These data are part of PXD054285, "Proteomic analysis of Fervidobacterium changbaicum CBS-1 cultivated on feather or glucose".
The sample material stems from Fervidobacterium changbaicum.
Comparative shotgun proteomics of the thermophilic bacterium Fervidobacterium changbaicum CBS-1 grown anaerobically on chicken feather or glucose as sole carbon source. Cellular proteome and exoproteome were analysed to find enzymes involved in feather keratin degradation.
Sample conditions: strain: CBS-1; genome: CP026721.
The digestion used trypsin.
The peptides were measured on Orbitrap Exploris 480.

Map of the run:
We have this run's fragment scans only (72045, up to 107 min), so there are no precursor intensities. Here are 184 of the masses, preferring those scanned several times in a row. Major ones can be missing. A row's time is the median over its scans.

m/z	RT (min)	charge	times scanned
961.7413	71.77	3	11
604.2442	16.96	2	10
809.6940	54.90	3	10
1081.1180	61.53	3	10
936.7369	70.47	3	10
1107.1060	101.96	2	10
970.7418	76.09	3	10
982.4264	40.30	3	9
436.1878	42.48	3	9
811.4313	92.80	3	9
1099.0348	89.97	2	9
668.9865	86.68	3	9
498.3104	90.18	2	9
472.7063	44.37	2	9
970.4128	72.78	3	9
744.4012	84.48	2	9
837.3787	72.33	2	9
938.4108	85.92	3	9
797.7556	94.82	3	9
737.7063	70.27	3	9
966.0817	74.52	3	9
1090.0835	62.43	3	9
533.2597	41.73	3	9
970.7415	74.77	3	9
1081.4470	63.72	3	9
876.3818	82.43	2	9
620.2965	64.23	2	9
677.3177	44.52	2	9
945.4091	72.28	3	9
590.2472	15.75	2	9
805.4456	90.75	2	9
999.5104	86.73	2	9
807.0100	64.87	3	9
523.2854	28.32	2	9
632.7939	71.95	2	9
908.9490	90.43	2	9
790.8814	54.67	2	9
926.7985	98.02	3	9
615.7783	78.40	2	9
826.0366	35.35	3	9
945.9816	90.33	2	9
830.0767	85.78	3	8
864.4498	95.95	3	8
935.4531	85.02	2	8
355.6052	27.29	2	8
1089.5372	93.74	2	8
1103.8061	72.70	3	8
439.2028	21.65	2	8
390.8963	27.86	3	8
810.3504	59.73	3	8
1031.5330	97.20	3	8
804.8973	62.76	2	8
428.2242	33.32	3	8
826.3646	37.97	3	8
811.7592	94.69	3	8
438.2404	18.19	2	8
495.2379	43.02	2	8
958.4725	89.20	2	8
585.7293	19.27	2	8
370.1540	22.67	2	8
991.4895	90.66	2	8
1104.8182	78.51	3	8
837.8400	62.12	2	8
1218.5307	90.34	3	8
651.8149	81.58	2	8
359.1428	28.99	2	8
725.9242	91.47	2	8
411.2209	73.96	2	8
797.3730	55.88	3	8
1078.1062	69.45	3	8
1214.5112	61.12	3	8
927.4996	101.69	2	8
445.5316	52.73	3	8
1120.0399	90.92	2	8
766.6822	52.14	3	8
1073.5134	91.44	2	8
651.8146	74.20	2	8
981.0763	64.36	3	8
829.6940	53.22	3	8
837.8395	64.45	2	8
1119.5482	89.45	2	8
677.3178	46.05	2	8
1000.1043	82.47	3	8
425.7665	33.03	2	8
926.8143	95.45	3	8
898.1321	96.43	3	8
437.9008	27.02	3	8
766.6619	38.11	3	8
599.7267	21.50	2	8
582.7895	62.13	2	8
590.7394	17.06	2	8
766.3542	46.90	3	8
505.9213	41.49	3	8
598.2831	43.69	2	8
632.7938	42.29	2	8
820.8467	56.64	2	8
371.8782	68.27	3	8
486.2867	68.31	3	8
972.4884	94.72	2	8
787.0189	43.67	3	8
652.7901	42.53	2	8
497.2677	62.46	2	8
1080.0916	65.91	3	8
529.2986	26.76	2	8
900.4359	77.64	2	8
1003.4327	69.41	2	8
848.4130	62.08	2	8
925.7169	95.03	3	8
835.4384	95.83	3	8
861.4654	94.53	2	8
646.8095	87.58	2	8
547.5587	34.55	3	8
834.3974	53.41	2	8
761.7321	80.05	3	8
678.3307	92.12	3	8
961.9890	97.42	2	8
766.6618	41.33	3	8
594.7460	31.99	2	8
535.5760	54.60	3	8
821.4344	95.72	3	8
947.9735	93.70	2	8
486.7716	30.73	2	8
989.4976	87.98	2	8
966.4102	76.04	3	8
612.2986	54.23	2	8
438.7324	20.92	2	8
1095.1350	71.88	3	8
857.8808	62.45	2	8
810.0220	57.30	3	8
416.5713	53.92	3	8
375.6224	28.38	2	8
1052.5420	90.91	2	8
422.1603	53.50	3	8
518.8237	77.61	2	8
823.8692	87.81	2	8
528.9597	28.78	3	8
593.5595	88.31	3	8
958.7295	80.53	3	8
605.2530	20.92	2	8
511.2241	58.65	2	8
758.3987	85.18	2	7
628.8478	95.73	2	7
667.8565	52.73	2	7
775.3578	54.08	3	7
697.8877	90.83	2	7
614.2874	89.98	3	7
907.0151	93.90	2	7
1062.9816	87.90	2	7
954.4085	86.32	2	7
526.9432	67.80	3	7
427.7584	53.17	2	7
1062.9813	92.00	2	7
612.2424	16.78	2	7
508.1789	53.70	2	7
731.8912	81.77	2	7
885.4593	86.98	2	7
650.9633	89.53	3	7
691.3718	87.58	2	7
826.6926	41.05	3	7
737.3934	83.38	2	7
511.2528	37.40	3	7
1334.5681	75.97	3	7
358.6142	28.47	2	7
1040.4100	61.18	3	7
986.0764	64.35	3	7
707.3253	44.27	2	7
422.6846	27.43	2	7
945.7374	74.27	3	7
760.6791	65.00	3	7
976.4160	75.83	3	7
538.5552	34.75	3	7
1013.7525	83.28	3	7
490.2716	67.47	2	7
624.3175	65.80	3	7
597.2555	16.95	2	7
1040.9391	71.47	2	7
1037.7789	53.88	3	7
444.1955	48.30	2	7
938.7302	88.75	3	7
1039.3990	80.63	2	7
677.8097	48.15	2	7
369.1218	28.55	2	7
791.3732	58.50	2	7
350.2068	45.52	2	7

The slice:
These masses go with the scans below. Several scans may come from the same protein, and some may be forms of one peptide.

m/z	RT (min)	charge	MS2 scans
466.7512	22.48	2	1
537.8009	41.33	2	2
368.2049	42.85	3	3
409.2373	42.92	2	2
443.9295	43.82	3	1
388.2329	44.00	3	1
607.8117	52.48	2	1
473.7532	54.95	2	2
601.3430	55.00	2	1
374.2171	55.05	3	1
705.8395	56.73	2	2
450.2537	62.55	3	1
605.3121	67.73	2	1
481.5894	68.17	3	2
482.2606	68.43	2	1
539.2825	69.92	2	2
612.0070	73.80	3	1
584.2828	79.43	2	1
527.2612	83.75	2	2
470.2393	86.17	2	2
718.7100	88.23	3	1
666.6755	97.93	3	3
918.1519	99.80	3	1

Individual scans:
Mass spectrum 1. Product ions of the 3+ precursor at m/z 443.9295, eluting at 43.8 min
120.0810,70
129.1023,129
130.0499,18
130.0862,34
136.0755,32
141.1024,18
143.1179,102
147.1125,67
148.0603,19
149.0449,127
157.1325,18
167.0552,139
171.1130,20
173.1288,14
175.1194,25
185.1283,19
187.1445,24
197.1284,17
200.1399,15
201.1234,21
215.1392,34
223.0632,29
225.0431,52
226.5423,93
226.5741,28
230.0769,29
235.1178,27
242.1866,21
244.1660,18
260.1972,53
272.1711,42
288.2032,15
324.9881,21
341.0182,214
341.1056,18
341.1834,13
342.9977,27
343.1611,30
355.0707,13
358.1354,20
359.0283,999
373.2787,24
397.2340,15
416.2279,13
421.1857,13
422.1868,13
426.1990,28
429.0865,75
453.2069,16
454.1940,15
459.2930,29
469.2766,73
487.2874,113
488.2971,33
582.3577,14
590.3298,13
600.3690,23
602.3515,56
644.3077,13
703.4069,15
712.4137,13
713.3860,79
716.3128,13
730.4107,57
Fragment ions: y1-H2O (129.1023), y1-NH3 (130.0862), y1 (147.1125), y3(2+) (187.1445), b2 (242.1866), y2 (260.1972), y3 (373.2787), a5 (459.2930), b5-H2O (469.2766), b5 (487.2874), b6-H2O (582.3577), b6 (600.3690), y5 (602.3515), y6-NH3 (713.3860), y6 (730.4107)
Candidates, best first:
1. KLSGTIQNDILK - very high, 99%
From: Methylmalonyl-CoA mutase (CBS1_07760, A0ABX5QT30)

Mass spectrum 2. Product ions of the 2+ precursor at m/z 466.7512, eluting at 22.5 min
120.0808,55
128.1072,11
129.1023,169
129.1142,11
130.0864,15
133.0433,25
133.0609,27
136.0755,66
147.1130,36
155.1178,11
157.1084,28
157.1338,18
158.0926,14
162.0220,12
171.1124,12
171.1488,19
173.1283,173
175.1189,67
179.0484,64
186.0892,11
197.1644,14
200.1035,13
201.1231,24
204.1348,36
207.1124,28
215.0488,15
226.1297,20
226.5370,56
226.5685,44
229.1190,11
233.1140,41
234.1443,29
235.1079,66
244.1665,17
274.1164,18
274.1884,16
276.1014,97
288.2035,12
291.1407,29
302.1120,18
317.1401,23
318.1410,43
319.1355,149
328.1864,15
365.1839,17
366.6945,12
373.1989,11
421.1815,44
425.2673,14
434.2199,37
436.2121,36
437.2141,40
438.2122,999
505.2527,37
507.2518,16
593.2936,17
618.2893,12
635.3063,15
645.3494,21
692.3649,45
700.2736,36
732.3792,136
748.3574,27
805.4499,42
Fragment ions: R immonium (129.1142), Y immonium (136.0755), y1-H2O (157.1084), y1-NH3 (158.0926), a2 (173.1283), y1 (175.1189), b2 (201.1231), y2 (288.2035), y6(2+) (366.6945), y3 (425.2673), y5 (645.3494), y6 (732.3792)
Candidates, best first:
1. SISGYHIR - moderate, 65%
2. none of these - very low, 35%
From: Methylmalonyl-CoA mutase (CBS1_07760, A0ABX5QT30), if the peptide is right

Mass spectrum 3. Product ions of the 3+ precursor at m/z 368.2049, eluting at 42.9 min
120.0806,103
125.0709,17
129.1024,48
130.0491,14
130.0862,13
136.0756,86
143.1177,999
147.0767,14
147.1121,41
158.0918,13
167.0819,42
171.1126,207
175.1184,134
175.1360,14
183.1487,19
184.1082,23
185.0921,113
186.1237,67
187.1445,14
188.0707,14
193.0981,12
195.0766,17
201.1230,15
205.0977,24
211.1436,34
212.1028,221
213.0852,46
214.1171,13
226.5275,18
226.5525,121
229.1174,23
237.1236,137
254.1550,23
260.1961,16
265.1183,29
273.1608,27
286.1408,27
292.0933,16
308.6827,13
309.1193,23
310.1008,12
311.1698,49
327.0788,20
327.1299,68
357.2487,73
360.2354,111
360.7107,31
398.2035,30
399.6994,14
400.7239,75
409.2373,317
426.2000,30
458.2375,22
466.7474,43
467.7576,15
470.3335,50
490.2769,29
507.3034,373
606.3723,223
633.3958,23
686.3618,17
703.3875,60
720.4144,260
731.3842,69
Fragment ions: F immonium (120.0806), a2 (143.1177), y1-NH3 (158.0918), b2 (171.1126), y1 (175.1184), int PN-CO (184.1082), int DP-CO (185.0921), int GK (186.1237), int LD-CO (201.1230), int FG (205.0977), int PN (212.1028), int DP (213.0852), int NV (214.1171), int LD (229.1174), y4(2+) (254.1550), y7(3+) (273.1608), b3 (286.1408), int PNV (311.1698), int DPN (327.1299), y3 (360.2354), y6(2+) (360.7107), y7-NH3(2+) (400.7239), y7(2+) (409.2373), int DPNV (426.2000), y8-NH3(2+) (458.2375), y8(2+) (466.7474), y4-NH3 (490.2769), y4 (507.3034), y5 (606.3723), y6-NH3 (703.3875), y6 (720.4144)
Candidates, best first:
1. GLDPNVFGKR - very high, 99%
From: Methylmalonyl-CoA mutase (CBS1_07760, A0ABX5QT30)

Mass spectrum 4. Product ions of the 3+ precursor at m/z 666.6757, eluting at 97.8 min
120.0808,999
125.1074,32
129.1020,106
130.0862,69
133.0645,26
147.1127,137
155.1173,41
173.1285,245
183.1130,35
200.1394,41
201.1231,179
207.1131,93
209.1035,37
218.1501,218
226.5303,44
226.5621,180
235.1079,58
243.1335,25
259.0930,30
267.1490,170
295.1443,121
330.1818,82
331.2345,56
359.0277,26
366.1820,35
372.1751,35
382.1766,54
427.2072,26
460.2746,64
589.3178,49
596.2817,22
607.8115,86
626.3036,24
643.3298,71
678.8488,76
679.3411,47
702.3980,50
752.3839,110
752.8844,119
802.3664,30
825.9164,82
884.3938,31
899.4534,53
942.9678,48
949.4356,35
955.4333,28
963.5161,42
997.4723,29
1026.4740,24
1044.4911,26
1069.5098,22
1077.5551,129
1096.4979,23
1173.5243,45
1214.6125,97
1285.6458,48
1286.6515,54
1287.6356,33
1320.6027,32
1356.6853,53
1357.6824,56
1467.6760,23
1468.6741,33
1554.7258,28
Fragment ions: F immonium (120.0808), y1-H2O (129.1020), y1-NH3 (130.0862), y1 (147.1127), a2 (173.1285), b2-H2O (183.1130), y2-H2O (200.1394), b2 (201.1231), int SF-CO (207.1131), int AH (209.1035), y2 (218.1501), int SF (235.1079), int LE (243.1335), int EE (259.0930), int FF-CO (267.1490), int FF (295.1443), b3-H2O (330.1818), y3 (331.2345), int FFA (366.1820), int LEE (372.1751), int SFF (382.1766), int FAAH (427.2072), y4 (460.2746), y5 (589.3178), y10(2+) (607.8115), y11(2+) (643.3298), y12(2+) (678.8488), y6 (702.3980), y13(2+) (752.3839), y13(2+) isotope (752.8844), y14(2+) (825.9164), y15(2+) (899.4534), y16(2+) (942.9678), y8 (963.5161), y9 (1077.5551), y10 (1214.6125), y11 (1285.6458), y11 isotope (1286.6515), y12 (1356.6853), y12 isotope (1357.6824)
Candidates, best first:
1. LSFFFAAHNNFLEEIAK - very high, 99%
From: Methylmalonyl-CoA mutase (CBS1_07760, A0ABX5QT30)

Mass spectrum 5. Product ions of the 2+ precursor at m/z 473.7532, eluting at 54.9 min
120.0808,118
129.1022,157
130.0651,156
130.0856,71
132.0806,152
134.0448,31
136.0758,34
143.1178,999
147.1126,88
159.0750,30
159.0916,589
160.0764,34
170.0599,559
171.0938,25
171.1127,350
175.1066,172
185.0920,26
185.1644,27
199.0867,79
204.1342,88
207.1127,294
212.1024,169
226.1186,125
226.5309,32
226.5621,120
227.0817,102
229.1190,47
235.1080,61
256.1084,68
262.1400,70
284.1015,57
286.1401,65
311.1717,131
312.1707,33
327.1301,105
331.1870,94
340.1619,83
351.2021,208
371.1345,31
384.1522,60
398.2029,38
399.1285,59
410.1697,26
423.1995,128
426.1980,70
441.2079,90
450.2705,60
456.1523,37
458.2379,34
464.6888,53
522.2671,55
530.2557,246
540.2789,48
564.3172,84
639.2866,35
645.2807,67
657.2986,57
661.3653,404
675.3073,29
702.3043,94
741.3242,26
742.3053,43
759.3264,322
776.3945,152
Against scan 3, this peptide measures about 156.10 Da lighter. Shared peaks include that scan's b2 and b3. Shifted by that mass, divided by the ion's charge: scan 3's y3 to 204.1342 (y2 here), y4 to 351.2021 (y3 here), y5 to 450.2705 (y4 here), y6 to 564.3172 (y5 here), y7(2+) to 331.1870 (y6(2+) here).
Fragment ions: F immonium (120.0808), y1-H2O (129.1022), y1-NH3 (130.0856), a2 (143.1178), y1 (147.1126), b2 (171.1127), y2 (204.1342), b3 (286.1401), int PNV (311.1717), int DPN (327.1301), y6(2+) (331.1870), y3 (351.2021), int DPNV (426.1980), y4 (450.2705), int PNVF (458.2379), y5 (564.3172), y6 (661.3653), y7 (776.3945)
Candidates, best first:
1. GLDPNVFGK - very high, 99%
From: Methylmalonyl-CoA mutase (CBS1_07760, A0ABX5QT30)

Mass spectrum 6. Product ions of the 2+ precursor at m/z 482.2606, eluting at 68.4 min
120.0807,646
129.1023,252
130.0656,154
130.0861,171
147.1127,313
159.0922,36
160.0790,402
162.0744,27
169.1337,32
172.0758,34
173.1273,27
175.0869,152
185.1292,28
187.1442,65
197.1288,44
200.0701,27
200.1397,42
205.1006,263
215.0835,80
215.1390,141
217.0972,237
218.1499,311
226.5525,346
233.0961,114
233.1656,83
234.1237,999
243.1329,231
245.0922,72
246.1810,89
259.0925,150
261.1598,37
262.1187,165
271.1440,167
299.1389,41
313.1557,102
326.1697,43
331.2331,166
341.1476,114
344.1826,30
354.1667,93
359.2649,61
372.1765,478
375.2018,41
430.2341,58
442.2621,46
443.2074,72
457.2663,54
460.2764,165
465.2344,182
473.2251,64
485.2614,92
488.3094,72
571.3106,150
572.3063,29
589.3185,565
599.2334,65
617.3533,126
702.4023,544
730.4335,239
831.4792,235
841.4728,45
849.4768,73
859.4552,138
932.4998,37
Relative to scan 4, the neutral mass is about 1034.50 Da lighter. Shared peaks include scan 4's y1, y2, y3, y4, y5 and y6.
Fragment ions: F immonium (120.0807), y1-H2O (129.1023), y1-NH3 (130.0861), y1 (147.1127), int IA (185.1292), y2-H2O (200.1397), int LE-CO (215.1390), y2 (218.1499), int FL-CO (233.1656), a2 (234.1237), int LE (243.1329), b2-NH3 (245.0922), int EE (259.0925), int FL (261.1598), b2 (262.1187), y3 (331.2331), int LEE-H2O (354.1667), int LEE (372.1765), b3 (375.2018), y4-H2O (442.2621), y4 (460.2764), int LEEI (485.2614), y5-H2O (571.3106), y5 (589.3185), y6 (702.4023), y7 (849.4768)
Candidates, best first:
1. NFLEEIAK - very high, 99%
From: Methylmalonyl-CoA mutase (CBS1_07760, A0ABX5QT30)

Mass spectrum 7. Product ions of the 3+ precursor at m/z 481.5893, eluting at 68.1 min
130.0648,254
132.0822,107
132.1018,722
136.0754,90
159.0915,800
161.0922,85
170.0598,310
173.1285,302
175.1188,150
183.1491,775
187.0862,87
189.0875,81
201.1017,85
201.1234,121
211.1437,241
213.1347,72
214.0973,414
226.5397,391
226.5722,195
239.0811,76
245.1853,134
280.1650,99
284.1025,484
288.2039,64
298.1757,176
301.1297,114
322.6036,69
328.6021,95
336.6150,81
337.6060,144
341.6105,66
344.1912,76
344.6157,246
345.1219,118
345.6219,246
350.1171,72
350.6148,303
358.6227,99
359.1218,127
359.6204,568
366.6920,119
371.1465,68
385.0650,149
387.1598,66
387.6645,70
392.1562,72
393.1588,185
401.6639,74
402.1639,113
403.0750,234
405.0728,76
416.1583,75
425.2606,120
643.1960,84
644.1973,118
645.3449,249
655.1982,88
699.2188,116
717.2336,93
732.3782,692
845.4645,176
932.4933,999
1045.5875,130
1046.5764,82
Fragment ions: Y immonium (136.0754), W immonium (159.0915), y1 (175.1188), y3(2+) (213.1347), int PIS-H2O (280.1650), b2-NH3 (284.1025), y2 (288.2039), int PIS (298.1757), b2 (301.1297), y6(2+) (366.6920), y3 (425.2606), y5 (645.3449), y6 (732.3782), y7 (845.4645), y8 (932.4933), y9 (1045.5875)
Candidates, best first:
1. WNPISISGYHIR - very high, 99%
From: Methylmalonyl-CoA mutase (CBS1_07760, A0ABX5QT30)

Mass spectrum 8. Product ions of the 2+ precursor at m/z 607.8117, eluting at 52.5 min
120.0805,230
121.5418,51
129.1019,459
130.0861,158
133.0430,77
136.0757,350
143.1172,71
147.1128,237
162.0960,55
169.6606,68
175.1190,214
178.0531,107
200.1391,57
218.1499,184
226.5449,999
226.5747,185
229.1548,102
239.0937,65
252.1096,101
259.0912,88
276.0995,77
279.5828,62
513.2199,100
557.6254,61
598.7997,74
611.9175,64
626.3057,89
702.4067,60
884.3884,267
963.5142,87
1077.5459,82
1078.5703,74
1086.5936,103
Against scan 6, this peptide measures about 251.10 Da heavier. The peaks in common include that scan's y1, y2 and y6. Shifted by that mass: that scan's b2 to 513.2199 (b4 here), b3 to 626.3057 (b5 here).
Fragment ions: F immonium (120.0805), y1-H2O (129.1019), y1-NH3 (130.0861), y1 (147.1128), y2-H2O (200.1391), y2 (218.1499), b2 (252.1096), b4 (513.2199), b5 (626.3057), y6 (702.4067), b7 (884.3884), y8 (963.5142)
Candidates, best first:
1. HNNFLEEIAK - very high, 99%
From: Methylmalonyl-CoA mutase (CBS1_07760, A0ABX5QT30)

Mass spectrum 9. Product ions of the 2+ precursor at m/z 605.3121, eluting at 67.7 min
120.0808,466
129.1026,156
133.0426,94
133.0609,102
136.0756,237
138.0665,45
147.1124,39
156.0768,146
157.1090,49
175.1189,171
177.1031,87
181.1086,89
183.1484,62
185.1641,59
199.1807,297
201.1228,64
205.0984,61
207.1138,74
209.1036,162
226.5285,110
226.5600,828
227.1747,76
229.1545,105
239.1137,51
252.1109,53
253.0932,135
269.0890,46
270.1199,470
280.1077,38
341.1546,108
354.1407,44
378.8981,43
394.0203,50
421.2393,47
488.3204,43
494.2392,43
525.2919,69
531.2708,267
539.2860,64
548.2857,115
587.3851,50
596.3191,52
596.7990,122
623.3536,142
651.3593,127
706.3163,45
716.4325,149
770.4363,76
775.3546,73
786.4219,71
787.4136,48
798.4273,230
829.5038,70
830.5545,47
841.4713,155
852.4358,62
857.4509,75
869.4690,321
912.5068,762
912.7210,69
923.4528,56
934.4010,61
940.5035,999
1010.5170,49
Fragment ions: F immonium (120.0808), y1 (133.0609), y2-H2O (252.1109), y2-NH3 (253.0932), y2 (270.1199), y3 (341.1546), b9(2+) (539.2860), parent-NH3(2+) (596.7990), b5 (651.3593), a6 (770.4363), b6 (798.4273), a7 (841.4713), b7-NH3 (852.4358), b7 (869.4690), a8 (912.5068), b8 (940.5035)
Candidates, best first:
1. RLSFFFAAHN - very high, 99%
From: Methylmalonyl-CoA mutase (CBS1_07760, A0ABX5QT30)

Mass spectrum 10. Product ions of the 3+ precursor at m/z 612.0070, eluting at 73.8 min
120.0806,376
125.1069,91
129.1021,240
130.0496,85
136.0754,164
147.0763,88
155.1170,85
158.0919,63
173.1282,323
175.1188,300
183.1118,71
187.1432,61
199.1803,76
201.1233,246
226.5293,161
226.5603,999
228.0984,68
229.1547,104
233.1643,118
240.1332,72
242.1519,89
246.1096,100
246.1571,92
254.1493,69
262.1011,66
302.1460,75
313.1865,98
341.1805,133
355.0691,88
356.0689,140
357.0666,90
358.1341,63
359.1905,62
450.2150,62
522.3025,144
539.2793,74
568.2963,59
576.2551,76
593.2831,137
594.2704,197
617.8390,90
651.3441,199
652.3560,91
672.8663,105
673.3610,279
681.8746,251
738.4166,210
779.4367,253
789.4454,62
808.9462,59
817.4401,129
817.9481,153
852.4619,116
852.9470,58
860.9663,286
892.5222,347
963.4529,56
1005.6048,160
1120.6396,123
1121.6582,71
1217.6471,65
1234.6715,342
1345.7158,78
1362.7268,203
Fragment ions: Y immonium (136.0754), y1-NH3 (158.0919), a2 (173.1282), y1 (175.1188), b2-H2O (183.1118), b2 (201.1233), int SGT-H2O (228.0984), b3-H2O (240.1332), int SGT (246.1096), y2 (246.1571), b4-H2O (341.1805), int QND (358.1341), b4 (359.1905), y4 (522.3025), y10(2+) (617.8390), y5 (651.3441), y11-H2O(2+) (672.8663), y11-NH3(2+) (673.3610), y11(2+) (681.8746), y12(2+) (738.4166), y6 (779.4367), y14-NH3(2+) (808.9462), y14(2+) (817.4401), y14(2+) isotope (817.9481), y15-NH3(2+) (852.4619), y15(2+) (860.9663), y7 (892.5222), y8 (1005.6048), y9 (1120.6396), y10-NH3 (1217.6471), y10 (1234.6715), y11-NH3 (1345.7158), y11 (1362.7268)
Candidates, best first:
1. LSGTIQNDILKEYIAR - very high, 99%
From: Methylmalonyl-CoA mutase (CBS1_07760, A0ABX5QT30)

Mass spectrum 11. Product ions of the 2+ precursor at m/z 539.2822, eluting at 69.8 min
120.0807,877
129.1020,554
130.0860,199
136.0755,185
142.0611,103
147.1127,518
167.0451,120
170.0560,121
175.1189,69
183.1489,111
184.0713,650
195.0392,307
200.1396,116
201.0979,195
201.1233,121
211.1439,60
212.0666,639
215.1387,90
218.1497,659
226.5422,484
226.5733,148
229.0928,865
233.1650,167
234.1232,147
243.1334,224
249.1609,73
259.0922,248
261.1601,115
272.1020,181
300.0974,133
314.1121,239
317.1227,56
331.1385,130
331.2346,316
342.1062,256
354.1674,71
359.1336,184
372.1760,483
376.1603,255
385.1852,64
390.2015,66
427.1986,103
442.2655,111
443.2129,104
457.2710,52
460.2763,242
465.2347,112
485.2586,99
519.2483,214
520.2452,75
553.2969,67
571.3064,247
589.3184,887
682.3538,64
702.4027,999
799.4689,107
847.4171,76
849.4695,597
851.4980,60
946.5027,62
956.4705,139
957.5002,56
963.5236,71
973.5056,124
Relative to scan 6, the neutral mass is about 114.04 Da heavier. Recurring here: that scan's y1, y2, y3, y4, y5, y6 and y7. Moved by the same mass: scan 6's b2 to 376.1603 (b3 here).
Fragment ions: F immonium (120.0807), y1-H2O (129.1020), y1-NH3 (130.0860), y1 (147.1127), y2-H2O (200.1396), a2 (201.0979), y2-NH3 (201.1233), b2-NH3 (212.0666), int LE-CO (215.1387), y2 (218.1497), b2 (229.0928), int FL-CO (233.1650), int LE (243.1334), int EE (259.0922), int FL (261.1601), y3 (331.2346), int LEE-H2O (354.1674), b3-NH3 (359.1336), int LEE (372.1760), b3 (376.1603), int FLE (390.2015), y4-H2O (442.2655), int EEIA (443.2129), y4 (460.2763), int LEEI (485.2586), int FLEE (519.2483), y5-H2O (571.3064), y5 (589.3184), y6 (702.4027), y7 (849.4695)
Candidates, best first:
1. NNFLEEIAK - very high, 99%
From: Methylmalonyl-CoA mutase (CBS1_07760, A0ABX5QT30)

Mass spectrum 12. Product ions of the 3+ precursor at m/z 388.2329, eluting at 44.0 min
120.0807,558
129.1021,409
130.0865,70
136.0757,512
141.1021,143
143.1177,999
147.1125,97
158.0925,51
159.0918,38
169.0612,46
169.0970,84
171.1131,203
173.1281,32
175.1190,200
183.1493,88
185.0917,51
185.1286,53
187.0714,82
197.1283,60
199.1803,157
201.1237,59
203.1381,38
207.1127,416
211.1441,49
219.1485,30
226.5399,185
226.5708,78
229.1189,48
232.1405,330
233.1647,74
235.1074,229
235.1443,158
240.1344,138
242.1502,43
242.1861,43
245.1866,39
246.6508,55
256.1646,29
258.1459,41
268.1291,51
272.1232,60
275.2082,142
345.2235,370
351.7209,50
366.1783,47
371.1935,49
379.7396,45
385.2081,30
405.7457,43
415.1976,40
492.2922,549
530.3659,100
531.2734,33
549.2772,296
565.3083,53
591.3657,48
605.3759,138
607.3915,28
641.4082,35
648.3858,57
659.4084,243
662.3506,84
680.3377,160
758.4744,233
Fragment ions: y1-H2O (129.1021), y1-NH3 (130.0865), Y immonium (136.0757), a2 (143.1177), y1 (147.1125), b2 (171.1131), b3 (242.1502), int AAI (256.1646), int EAA (272.1232), y2 (275.2082), int VEAA (371.1935), y7(2+) (379.7396), int EAAI (385.2081), y5 (530.3659), y6 (659.4084), y7 (758.4744)
Candidates, best first:
1. GIAYVEAAIKK - very high, 99%
From: Methylmalonyl-CoA mutase (CBS1_07760, A0ABX5QT30)

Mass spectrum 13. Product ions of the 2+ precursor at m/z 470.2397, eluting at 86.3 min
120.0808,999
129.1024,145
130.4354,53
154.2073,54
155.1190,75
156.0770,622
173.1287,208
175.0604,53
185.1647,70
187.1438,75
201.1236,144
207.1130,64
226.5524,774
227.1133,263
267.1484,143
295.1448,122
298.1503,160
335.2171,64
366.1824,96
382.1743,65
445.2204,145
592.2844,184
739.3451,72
Compared with scan 4, the neutral mass is about 1058.54 Da lighter. Shared peaks include that scan's b2. Moved by the same mass: scan 4's y10 to 156.0770 (y1 here), y12 to 298.1503 (y3 here).
Fragment ions: F immonium (120.0808), y1 (156.0770), a2 (173.1287), b2 (201.1236), y2 (227.1133), int FF-CO (267.1484), int FF (295.1448), y3 (298.1503), int FFA (366.1824), int SFF (382.1743), y4 (445.2204), y5 (592.2844), y6 (739.3451)
Candidates, best first:
1. LSFFFAAH - very high, 99%
From: Methylmalonyl-CoA mutase (CBS1_07760, A0ABX5QT30)

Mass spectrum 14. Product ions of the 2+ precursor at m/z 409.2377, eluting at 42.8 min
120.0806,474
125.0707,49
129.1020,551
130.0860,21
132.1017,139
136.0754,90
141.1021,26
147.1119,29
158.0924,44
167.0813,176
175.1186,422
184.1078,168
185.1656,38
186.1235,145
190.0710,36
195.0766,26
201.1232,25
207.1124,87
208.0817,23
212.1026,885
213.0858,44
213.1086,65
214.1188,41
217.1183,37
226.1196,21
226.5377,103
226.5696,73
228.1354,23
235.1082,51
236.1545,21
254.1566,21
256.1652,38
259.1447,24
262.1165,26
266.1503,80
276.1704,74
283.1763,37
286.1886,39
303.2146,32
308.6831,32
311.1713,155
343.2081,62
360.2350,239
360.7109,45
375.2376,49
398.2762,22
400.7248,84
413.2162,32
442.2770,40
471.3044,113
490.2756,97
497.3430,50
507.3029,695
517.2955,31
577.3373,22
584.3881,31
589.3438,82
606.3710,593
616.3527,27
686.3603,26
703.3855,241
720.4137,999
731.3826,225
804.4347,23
Relative to scan 3, the neutral mass is about 285.13 Da lighter. The peaks in common include that scan's y1, y3, y4, y4(2+), y5, y6 and y6(2+).
Fragment ions: F immonium (120.0806), y1-NH3 (158.0924), y1 (175.1186), a2 (184.1078), int GK (186.1235), b2-NH3 (195.0766), b2 (212.1026), b2 isotope (213.1086), int NV (214.1188), y4(2+) (254.1566), a3 (283.1763), y2-NH3 (286.1886), y2 (303.2146), b3 (311.1713), y3-NH3 (343.2081), y3 (360.2350), y6(2+) (360.7109), parent-NH3(2+) (400.7248), y4-NH3 (490.2756), y4 (507.3029), y5-NH3 (589.3438), y5 (606.3710), y6-NH3 (703.3855), y6 (720.4137)
Candidates, best first:
1. PNVFGKR - very high, 99%
From: Methylmalonyl-CoA mutase (CBS1_07760, A0ABX5QT30)

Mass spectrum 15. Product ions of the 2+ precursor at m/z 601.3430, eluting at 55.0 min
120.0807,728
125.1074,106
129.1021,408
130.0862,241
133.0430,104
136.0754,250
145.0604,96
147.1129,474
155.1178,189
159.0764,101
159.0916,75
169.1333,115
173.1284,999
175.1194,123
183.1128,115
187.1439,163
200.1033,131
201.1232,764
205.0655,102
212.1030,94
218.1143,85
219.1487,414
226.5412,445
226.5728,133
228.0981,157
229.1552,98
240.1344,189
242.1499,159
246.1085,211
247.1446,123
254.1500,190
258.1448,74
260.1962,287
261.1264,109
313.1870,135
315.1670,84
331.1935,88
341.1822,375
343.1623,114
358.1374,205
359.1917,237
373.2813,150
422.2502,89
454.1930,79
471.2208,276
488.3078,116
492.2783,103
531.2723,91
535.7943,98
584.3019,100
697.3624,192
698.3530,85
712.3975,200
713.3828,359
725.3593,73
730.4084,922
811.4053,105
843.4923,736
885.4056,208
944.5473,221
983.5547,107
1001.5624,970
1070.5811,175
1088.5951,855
Compared with scan 1, this peptide measures about 128.10 Da lighter. The peaks in common include scan 1's y1, y2, y3 and y6. Shifted by that mass: that scan's b5 to 359.1917 (b4 here).
Fragment ions: y1-H2O (129.1021), y1-NH3 (130.0862), int SG (145.0604), y1 (147.1129), int GT (159.0764), a2 (173.1284), b2-H2O (183.1128), b2 (201.1232), int SGT-H2O (228.0981), b3-H2O (240.1344), int IQ (242.1499), int SGT (246.1085), b3 (258.1448), y2 (260.1962), b4-H2O (341.1822), int NDI (343.1623), int QND (358.1374), b4 (359.1917), y3 (373.2813), y7(2+) (422.2502), int IQND (471.2208), y4 (488.3078), y9-H2O(2+) (492.2783), y10-H2O(2+) (535.7943), y6-H2O (712.3975), y6-NH3 (713.3828), y6 (730.4084), y7 (843.4923), y8 (944.5473), y9-H2O (983.5547), y9 (1001.5624), y10-H2O (1070.5811), y10 (1088.5951)
Candidates, best first:
1. LSGTIQNDILK - very high, 99%
From: Methylmalonyl-CoA mutase (CBS1_07760, A0ABX5QT30)

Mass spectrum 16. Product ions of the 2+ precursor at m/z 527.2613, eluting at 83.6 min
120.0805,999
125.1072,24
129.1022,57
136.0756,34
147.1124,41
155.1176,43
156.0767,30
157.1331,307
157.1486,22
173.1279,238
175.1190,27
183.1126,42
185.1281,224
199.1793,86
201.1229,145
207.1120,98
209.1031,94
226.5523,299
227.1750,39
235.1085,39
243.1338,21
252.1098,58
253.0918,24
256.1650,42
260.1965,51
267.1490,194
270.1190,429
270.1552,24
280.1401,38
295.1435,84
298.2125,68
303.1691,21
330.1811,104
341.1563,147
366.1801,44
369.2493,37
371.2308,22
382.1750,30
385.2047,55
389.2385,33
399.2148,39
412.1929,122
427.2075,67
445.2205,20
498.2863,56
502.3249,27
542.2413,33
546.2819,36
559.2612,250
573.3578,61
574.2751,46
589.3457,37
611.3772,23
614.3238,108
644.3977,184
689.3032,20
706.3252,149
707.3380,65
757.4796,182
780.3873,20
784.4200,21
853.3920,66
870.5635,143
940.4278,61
Compared with scan 13, the neutral mass is about 114.04 Da heavier. Shared peaks include scan 13's b2. Moved by the same mass: scan 13's y1 to 270.1190 (y2 here), y2 to 341.1563 (y3 here), y3 to 412.1929 (y4 here), y4 to 559.2612 (y5 here), y5 to 706.3252 (y6 here).
Fragment ions: F immonium (120.0805), a2 (173.1279), b2-H2O (183.1126), b2 (201.1229), int SF-CO (207.1120), int AH (209.1031), int SF (235.1085), y2-H2O (252.1098), y2-NH3 (253.0918), int FF-CO (267.1490), y2 (270.1190), int AAH (280.1401), int FF (295.1435), b3-H2O (330.1811), y3 (341.1563), int FFA (366.1801), int SFF (382.1750), y4 (412.1929), int FAAH (427.2075), y5 (559.2612), y6-NH3 (689.3032), y6 (706.3252), y7 (853.3920), y8 (940.4278)
Candidates, best first:
1. LSFFFAAHN - very high, 99%
From: Methylmalonyl-CoA mutase (CBS1_07760, A0ABX5QT30)

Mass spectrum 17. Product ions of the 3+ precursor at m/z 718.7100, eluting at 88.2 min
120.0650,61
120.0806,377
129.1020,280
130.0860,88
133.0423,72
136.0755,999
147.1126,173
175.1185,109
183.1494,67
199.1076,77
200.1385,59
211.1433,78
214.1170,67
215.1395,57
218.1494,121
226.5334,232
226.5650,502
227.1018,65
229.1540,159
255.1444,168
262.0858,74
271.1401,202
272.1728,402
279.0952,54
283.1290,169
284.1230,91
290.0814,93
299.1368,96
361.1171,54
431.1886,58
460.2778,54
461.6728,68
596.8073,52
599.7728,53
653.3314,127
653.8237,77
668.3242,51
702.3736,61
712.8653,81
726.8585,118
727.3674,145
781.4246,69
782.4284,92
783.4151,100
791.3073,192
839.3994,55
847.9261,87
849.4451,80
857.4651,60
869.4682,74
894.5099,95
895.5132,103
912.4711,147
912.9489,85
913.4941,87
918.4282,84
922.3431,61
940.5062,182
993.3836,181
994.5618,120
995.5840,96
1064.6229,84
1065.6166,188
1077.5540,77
Against scan 4, this peptide measures about 156.10 Da heavier. The peaks in common include scan 4's y1, y2 and y4.
Fragment ions: F immonium (120.0806), y1-H2O (129.1020), y1-NH3 (130.0860), y1 (147.1126), y2-H2O (200.1385), y2 (218.1494), y4 (460.2778), b11(2+) (653.3314), b12(2+) (726.8585), b13(2+) (783.4151), b14-NH3(2+) (839.3994), b14(2+) (847.9261), b7 (869.4682), b8 (940.5062), b9 (1077.5540)
Candidates, best first:
1. RLSFFFAAHNNFLEEIAK - very high, 99%
From: Methylmalonyl-CoA mutase (CBS1_07760, A0ABX5QT30)

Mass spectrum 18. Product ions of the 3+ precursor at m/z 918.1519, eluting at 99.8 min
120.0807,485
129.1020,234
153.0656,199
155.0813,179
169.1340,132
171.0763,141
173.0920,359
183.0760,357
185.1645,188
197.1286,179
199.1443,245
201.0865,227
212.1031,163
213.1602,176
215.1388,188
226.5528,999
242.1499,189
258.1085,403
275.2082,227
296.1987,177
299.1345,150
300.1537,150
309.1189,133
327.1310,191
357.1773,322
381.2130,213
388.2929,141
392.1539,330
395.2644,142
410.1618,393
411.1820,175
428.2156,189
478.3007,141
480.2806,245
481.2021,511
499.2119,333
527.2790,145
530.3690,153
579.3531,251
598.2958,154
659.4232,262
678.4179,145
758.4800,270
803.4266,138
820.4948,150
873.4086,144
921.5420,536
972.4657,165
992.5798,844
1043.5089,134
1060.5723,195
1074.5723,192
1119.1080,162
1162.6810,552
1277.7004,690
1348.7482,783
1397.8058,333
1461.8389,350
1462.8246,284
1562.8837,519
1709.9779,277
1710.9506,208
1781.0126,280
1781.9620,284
Compared with scan 12, the neutral mass is about 1589.76 Da heavier. The peaks in common include scan 12's y2, y5 and y7.
Fragment ions: F immonium (120.0807), y1-H2O (129.1020), a2 (173.0920), b2-H2O (183.0760), int TL-H2O (197.1286), b2 (201.0865), int TL (215.1388), int GIA (242.1499), b3 (258.1085), y2 (275.2082), int EVA (300.1537), b4-H2O (327.1310), int VQE (357.1773), y3 (388.2929), int AVQE (428.2156), b6-H2O (499.2119), y5 (530.3690), y7 (758.4800), b9 (873.4086), y8 (921.5420), b10 (972.4657), y9 (992.5798), b11 (1043.5089), y20-NH3(2+) (1060.5723), y11 (1162.6810), y12 (1277.7004), y13 (1348.7482), y14 (1461.8389), y15 (1562.8837), y16 (1709.9779), y17 (1781.0126)
Candidates, best first:
1. EAGSTAVQEVAFTLADGIAYVEAAIKK - very high, 99%
From: Methylmalonyl-CoA mutase (CBS1_07760, A0ABX5QT30)

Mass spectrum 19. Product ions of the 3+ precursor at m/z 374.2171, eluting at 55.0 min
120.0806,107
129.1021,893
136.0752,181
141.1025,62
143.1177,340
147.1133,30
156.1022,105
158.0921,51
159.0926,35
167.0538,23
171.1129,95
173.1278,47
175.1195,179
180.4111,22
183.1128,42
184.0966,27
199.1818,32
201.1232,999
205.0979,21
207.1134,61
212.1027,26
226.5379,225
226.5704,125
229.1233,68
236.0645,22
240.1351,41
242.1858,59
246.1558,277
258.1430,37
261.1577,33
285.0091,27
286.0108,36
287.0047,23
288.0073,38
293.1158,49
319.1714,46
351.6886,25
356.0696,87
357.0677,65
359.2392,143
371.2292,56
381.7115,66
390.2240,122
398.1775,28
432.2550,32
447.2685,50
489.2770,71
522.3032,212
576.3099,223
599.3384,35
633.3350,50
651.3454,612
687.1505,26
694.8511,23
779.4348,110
Relative to scan 10, the neutral mass is about 713.37 Da lighter. Shared peaks include scan 10's y1, y2, y4, y5 and y6.
Fragment ions: Y immonium (136.0752), y1-NH3 (158.0921), y1 (175.1195), a2 (201.1232), int KE-H2O (240.1351), int LK (242.1858), y2 (246.1558), int KE (258.1430), y3 (359.2392), int LKE (371.2292), y6(2+) (390.2240), y4 (522.3032), b5 (599.3384), y5-H2O (633.3350), y5 (651.3454), y6 (779.4348)
Candidates, best first:
1. DILKEYIAR - very high, 99%
From: Methylmalonyl-CoA mutase (CBS1_07760, A0ABX5QT30)

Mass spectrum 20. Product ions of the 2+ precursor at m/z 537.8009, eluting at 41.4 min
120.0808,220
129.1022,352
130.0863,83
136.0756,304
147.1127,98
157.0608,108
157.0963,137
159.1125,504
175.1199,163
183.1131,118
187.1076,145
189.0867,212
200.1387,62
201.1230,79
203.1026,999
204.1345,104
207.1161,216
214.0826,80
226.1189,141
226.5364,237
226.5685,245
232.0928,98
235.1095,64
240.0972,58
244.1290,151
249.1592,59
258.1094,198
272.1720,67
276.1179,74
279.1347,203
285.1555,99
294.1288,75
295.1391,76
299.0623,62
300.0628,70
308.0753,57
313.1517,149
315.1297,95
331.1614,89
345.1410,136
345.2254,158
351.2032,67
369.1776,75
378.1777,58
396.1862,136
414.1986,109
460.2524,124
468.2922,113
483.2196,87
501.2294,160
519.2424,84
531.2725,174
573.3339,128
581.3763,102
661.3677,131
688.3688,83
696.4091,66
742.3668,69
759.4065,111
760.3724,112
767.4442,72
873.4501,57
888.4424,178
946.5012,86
Relative to scan 5, the neutral mass is about 128.10 Da heavier. Shared peaks include that scan's y1, y2, y3 and y6.
Fragment ions: F immonium (120.0808), y1-H2O (129.1022), y1-NH3 (130.0863), y1 (147.1127), y2-NH3 (187.1076), y2 (204.1345), y3 (351.2032), y6 (661.3677), y9 (946.5012)
Candidates, best first:
1. KGLDPNVFGK - high, 90%
From: Methylmalonyl-CoA mutase (CBS1_07760, A0ABX5QT30)

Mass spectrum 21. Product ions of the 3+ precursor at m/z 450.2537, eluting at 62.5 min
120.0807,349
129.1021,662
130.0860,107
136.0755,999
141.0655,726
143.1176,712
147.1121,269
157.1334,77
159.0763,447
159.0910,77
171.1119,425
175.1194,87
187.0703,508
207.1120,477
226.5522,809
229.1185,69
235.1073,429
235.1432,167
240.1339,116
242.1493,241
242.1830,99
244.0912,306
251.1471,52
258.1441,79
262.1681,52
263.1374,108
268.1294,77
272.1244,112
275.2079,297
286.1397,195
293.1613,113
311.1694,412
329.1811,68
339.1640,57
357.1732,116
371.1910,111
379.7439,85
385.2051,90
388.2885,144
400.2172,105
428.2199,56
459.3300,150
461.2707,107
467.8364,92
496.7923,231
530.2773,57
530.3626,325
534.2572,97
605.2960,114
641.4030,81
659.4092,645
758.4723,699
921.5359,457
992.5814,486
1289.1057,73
Against scan 12, this peptide measures about 186.06 Da heavier. Shared peaks include scan 12's y1, y2, y5, y6, y7 and y7(2+). Shifted by that mass: that scan's b2 to 357.1732 (b4 here), b3 to 428.2199 (b5 here).
Fragment ions: y1-H2O (129.1021), y1-NH3 (130.0860), Y immonium (136.0755), int GI-CO (143.1176), y1 (147.1121), a2 (159.0763), int GI (171.1119), b2 (187.0703), int AY-CO (207.1120), int VE (229.1185), int AY (235.1073), int YV-CO (235.1432), int GIA (242.1493), int IK (242.1830), b3 (244.0912), int YV (263.1374), int EAA (272.1244), y2 (275.2079), int DGI (286.1397), a4 (329.1811), b4-H2O (339.1640), b4 (357.1732), int VEAA (371.1910), y7(2+) (379.7439), int EAAI (385.2051), y3 (388.2885), a5 (400.2172), b5 (428.2199), y4 (459.3300), y8(2+) (461.2707), y9(2+) (496.7923), y5 (530.3626), y6-H2O (641.4030), y6 (659.4092), y7 (758.4723), y8 (921.5359), y9 (992.5814)
Candidates, best first:
1. ADGIAYVEAAIKK - very high, 99%
From: Methylmalonyl-CoA mutase (CBS1_07760, A0ABX5QT30)

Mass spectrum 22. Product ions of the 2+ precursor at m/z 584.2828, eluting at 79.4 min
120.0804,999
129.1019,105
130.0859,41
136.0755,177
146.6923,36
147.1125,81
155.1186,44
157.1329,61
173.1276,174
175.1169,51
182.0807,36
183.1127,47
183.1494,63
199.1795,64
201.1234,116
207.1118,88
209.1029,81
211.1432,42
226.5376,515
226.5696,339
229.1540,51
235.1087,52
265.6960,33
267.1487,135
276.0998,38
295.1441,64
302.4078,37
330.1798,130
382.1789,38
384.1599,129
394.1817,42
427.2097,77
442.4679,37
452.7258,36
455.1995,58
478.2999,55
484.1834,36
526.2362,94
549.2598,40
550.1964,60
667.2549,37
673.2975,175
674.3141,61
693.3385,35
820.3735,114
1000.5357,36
Against scan 16, this peptide measures about 114.04 Da heavier. The peaks in common include scan 16's b2. Shifted by that mass: that scan's y2 to 384.1599 (y3 here), y3 to 455.1995 (y4 here), y4 to 526.2362 (y5 here), y6 to 820.3735 (y7 here).
Fragment ions: F immonium (120.0804), a2 (173.1276), b2-H2O (183.1127), b2 (201.1234), int SF-CO (207.1118), int AH (209.1029), int SF (235.1087), int FF-CO (267.1487), int FF (295.1441), b3-H2O (330.1798), int SFF (382.1789), y3 (384.1599), int AAHN (394.1817), int FAAH (427.2097), y4 (455.1995), y5 (526.2362), y7 (820.3735)
Candidates, best first:
1. LSFFFAAHNN - very high, 99%
From: Methylmalonyl-CoA mutase (CBS1_07760, A0ABX5QT30)

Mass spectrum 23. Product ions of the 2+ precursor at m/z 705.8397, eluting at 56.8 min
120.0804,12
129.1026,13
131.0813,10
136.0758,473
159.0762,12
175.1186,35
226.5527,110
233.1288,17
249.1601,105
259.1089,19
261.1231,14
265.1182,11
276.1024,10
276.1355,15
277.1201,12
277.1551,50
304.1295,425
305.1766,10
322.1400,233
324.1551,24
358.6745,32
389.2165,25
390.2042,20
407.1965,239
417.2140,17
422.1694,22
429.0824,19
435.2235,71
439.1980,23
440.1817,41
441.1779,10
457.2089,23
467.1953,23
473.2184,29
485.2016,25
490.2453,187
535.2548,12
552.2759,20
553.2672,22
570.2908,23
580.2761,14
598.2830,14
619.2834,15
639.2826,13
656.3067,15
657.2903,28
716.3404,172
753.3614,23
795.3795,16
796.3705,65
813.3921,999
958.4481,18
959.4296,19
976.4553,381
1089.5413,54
Fragment ions: a2 (131.0813), Y immonium (136.0758), b2 (159.0762), y1 (175.1186), int YP-CO (233.1288), int YI-CO (249.1601), int YP (261.1231), int TY (265.1182), int YI (277.1551), b3-H2O (304.1295), b3 (322.1400), int PPE (324.1551), y6(2+) (358.6745), y7(2+) (407.1965), b4-H2O (417.2140), b4 (435.2235), y4-NH3 (473.2184), y4 (490.2453), a5 (570.2908), b5-H2O (580.2761), b5 (598.2830), y5 (619.2834), int PPEPSM (639.2826), y6 (716.3404), y7-H2O (795.3795), y7-NH3 (796.3705), y7 (813.3921), y8-H2O (958.4481), y8-NH3 (959.4296), y8 (976.4553), y9 (1089.5413)
Candidates, best first:
1. GTYIYPPEPSMR - very high, 99%
From: Methylmalonyl-CoA mutase (CBS1_07760, A0ABX5QT30)

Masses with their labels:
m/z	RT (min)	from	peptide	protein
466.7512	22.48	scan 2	SISGYHIR (uncertain)	Methylmalonyl-CoA mutase (A0ABX5QT30), if the peptide is right
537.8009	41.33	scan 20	KGLDPNVFGK	Methylmalonyl-CoA mutase (A0ABX5QT30)
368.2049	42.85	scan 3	GLDPNVFGKR	Methylmalonyl-CoA mutase (A0ABX5QT30)
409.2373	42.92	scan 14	PNVFGKR	Methylmalonyl-CoA mutase (A0ABX5QT30)
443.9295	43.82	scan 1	KLSGTIQNDILK	Methylmalonyl-CoA mutase (A0ABX5QT30)
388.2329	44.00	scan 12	GIAYVEAAIKK	Methylmalonyl-CoA mutase (A0ABX5QT30)
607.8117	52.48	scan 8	HNNFLEEIAK	Methylmalonyl-CoA mutase (A0ABX5QT30)
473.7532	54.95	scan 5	GLDPNVFGK	Methylmalonyl-CoA mutase (A0ABX5QT30)
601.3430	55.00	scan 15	LSGTIQNDILK	Methylmalonyl-CoA mutase (A0ABX5QT30)
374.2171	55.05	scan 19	DILKEYIAR	Methylmalonyl-CoA mutase (A0ABX5QT30)
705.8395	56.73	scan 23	GTYIYPPEPSMR	Methylmalonyl-CoA mutase (A0ABX5QT30)
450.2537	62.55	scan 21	ADGIAYVEAAIKK	Methylmalonyl-CoA mutase (A0ABX5QT30)
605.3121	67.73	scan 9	RLSFFFAAHN	Methylmalonyl-CoA mutase (A0ABX5QT30)
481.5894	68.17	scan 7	WNPISISGYHIR	Methylmalonyl-CoA mutase (A0ABX5QT30)
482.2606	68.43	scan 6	NFLEEIAK	Methylmalonyl-CoA mutase (A0ABX5QT30)
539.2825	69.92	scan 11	NNFLEEIAK	Methylmalonyl-CoA mutase (A0ABX5QT30)
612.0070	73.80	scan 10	LSGTIQNDILKEYIAR	Methylmalonyl-CoA mutase (A0ABX5QT30)
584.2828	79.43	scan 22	LSFFFAAHNN	Methylmalonyl-CoA mutase (A0ABX5QT30)
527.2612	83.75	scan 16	LSFFFAAHN	Methylmalonyl-CoA mutase (A0ABX5QT30)
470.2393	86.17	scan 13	LSFFFAAH	Methylmalonyl-CoA mutase (A0ABX5QT30)
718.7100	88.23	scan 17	RLSFFFAAHNNFLEEIAK	Methylmalonyl-CoA mutase (A0ABX5QT30)
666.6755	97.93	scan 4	LSFFFAAHNNFLEEIAK	Methylmalonyl-CoA mutase (A0ABX5QT30)
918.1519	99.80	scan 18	EAGSTAVQEVAFTLADGIAYVEAAIKK	Methylmalonyl-CoA mutase (A0ABX5QT30)

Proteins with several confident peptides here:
- Scans 1, 3, 4, 5, 6, 7, 8, 9, 10, 11, 12, 13, 14, 15, 16, 17, 18, 19, 20, 21, 22 and 23: 22 peptides of Methylmalonyl-CoA mutase (CBS1_07760, A0ABX5QT30). These scans cover residues 185-213 and 229-294 of its 554 residues. Scan 2 may belong here too.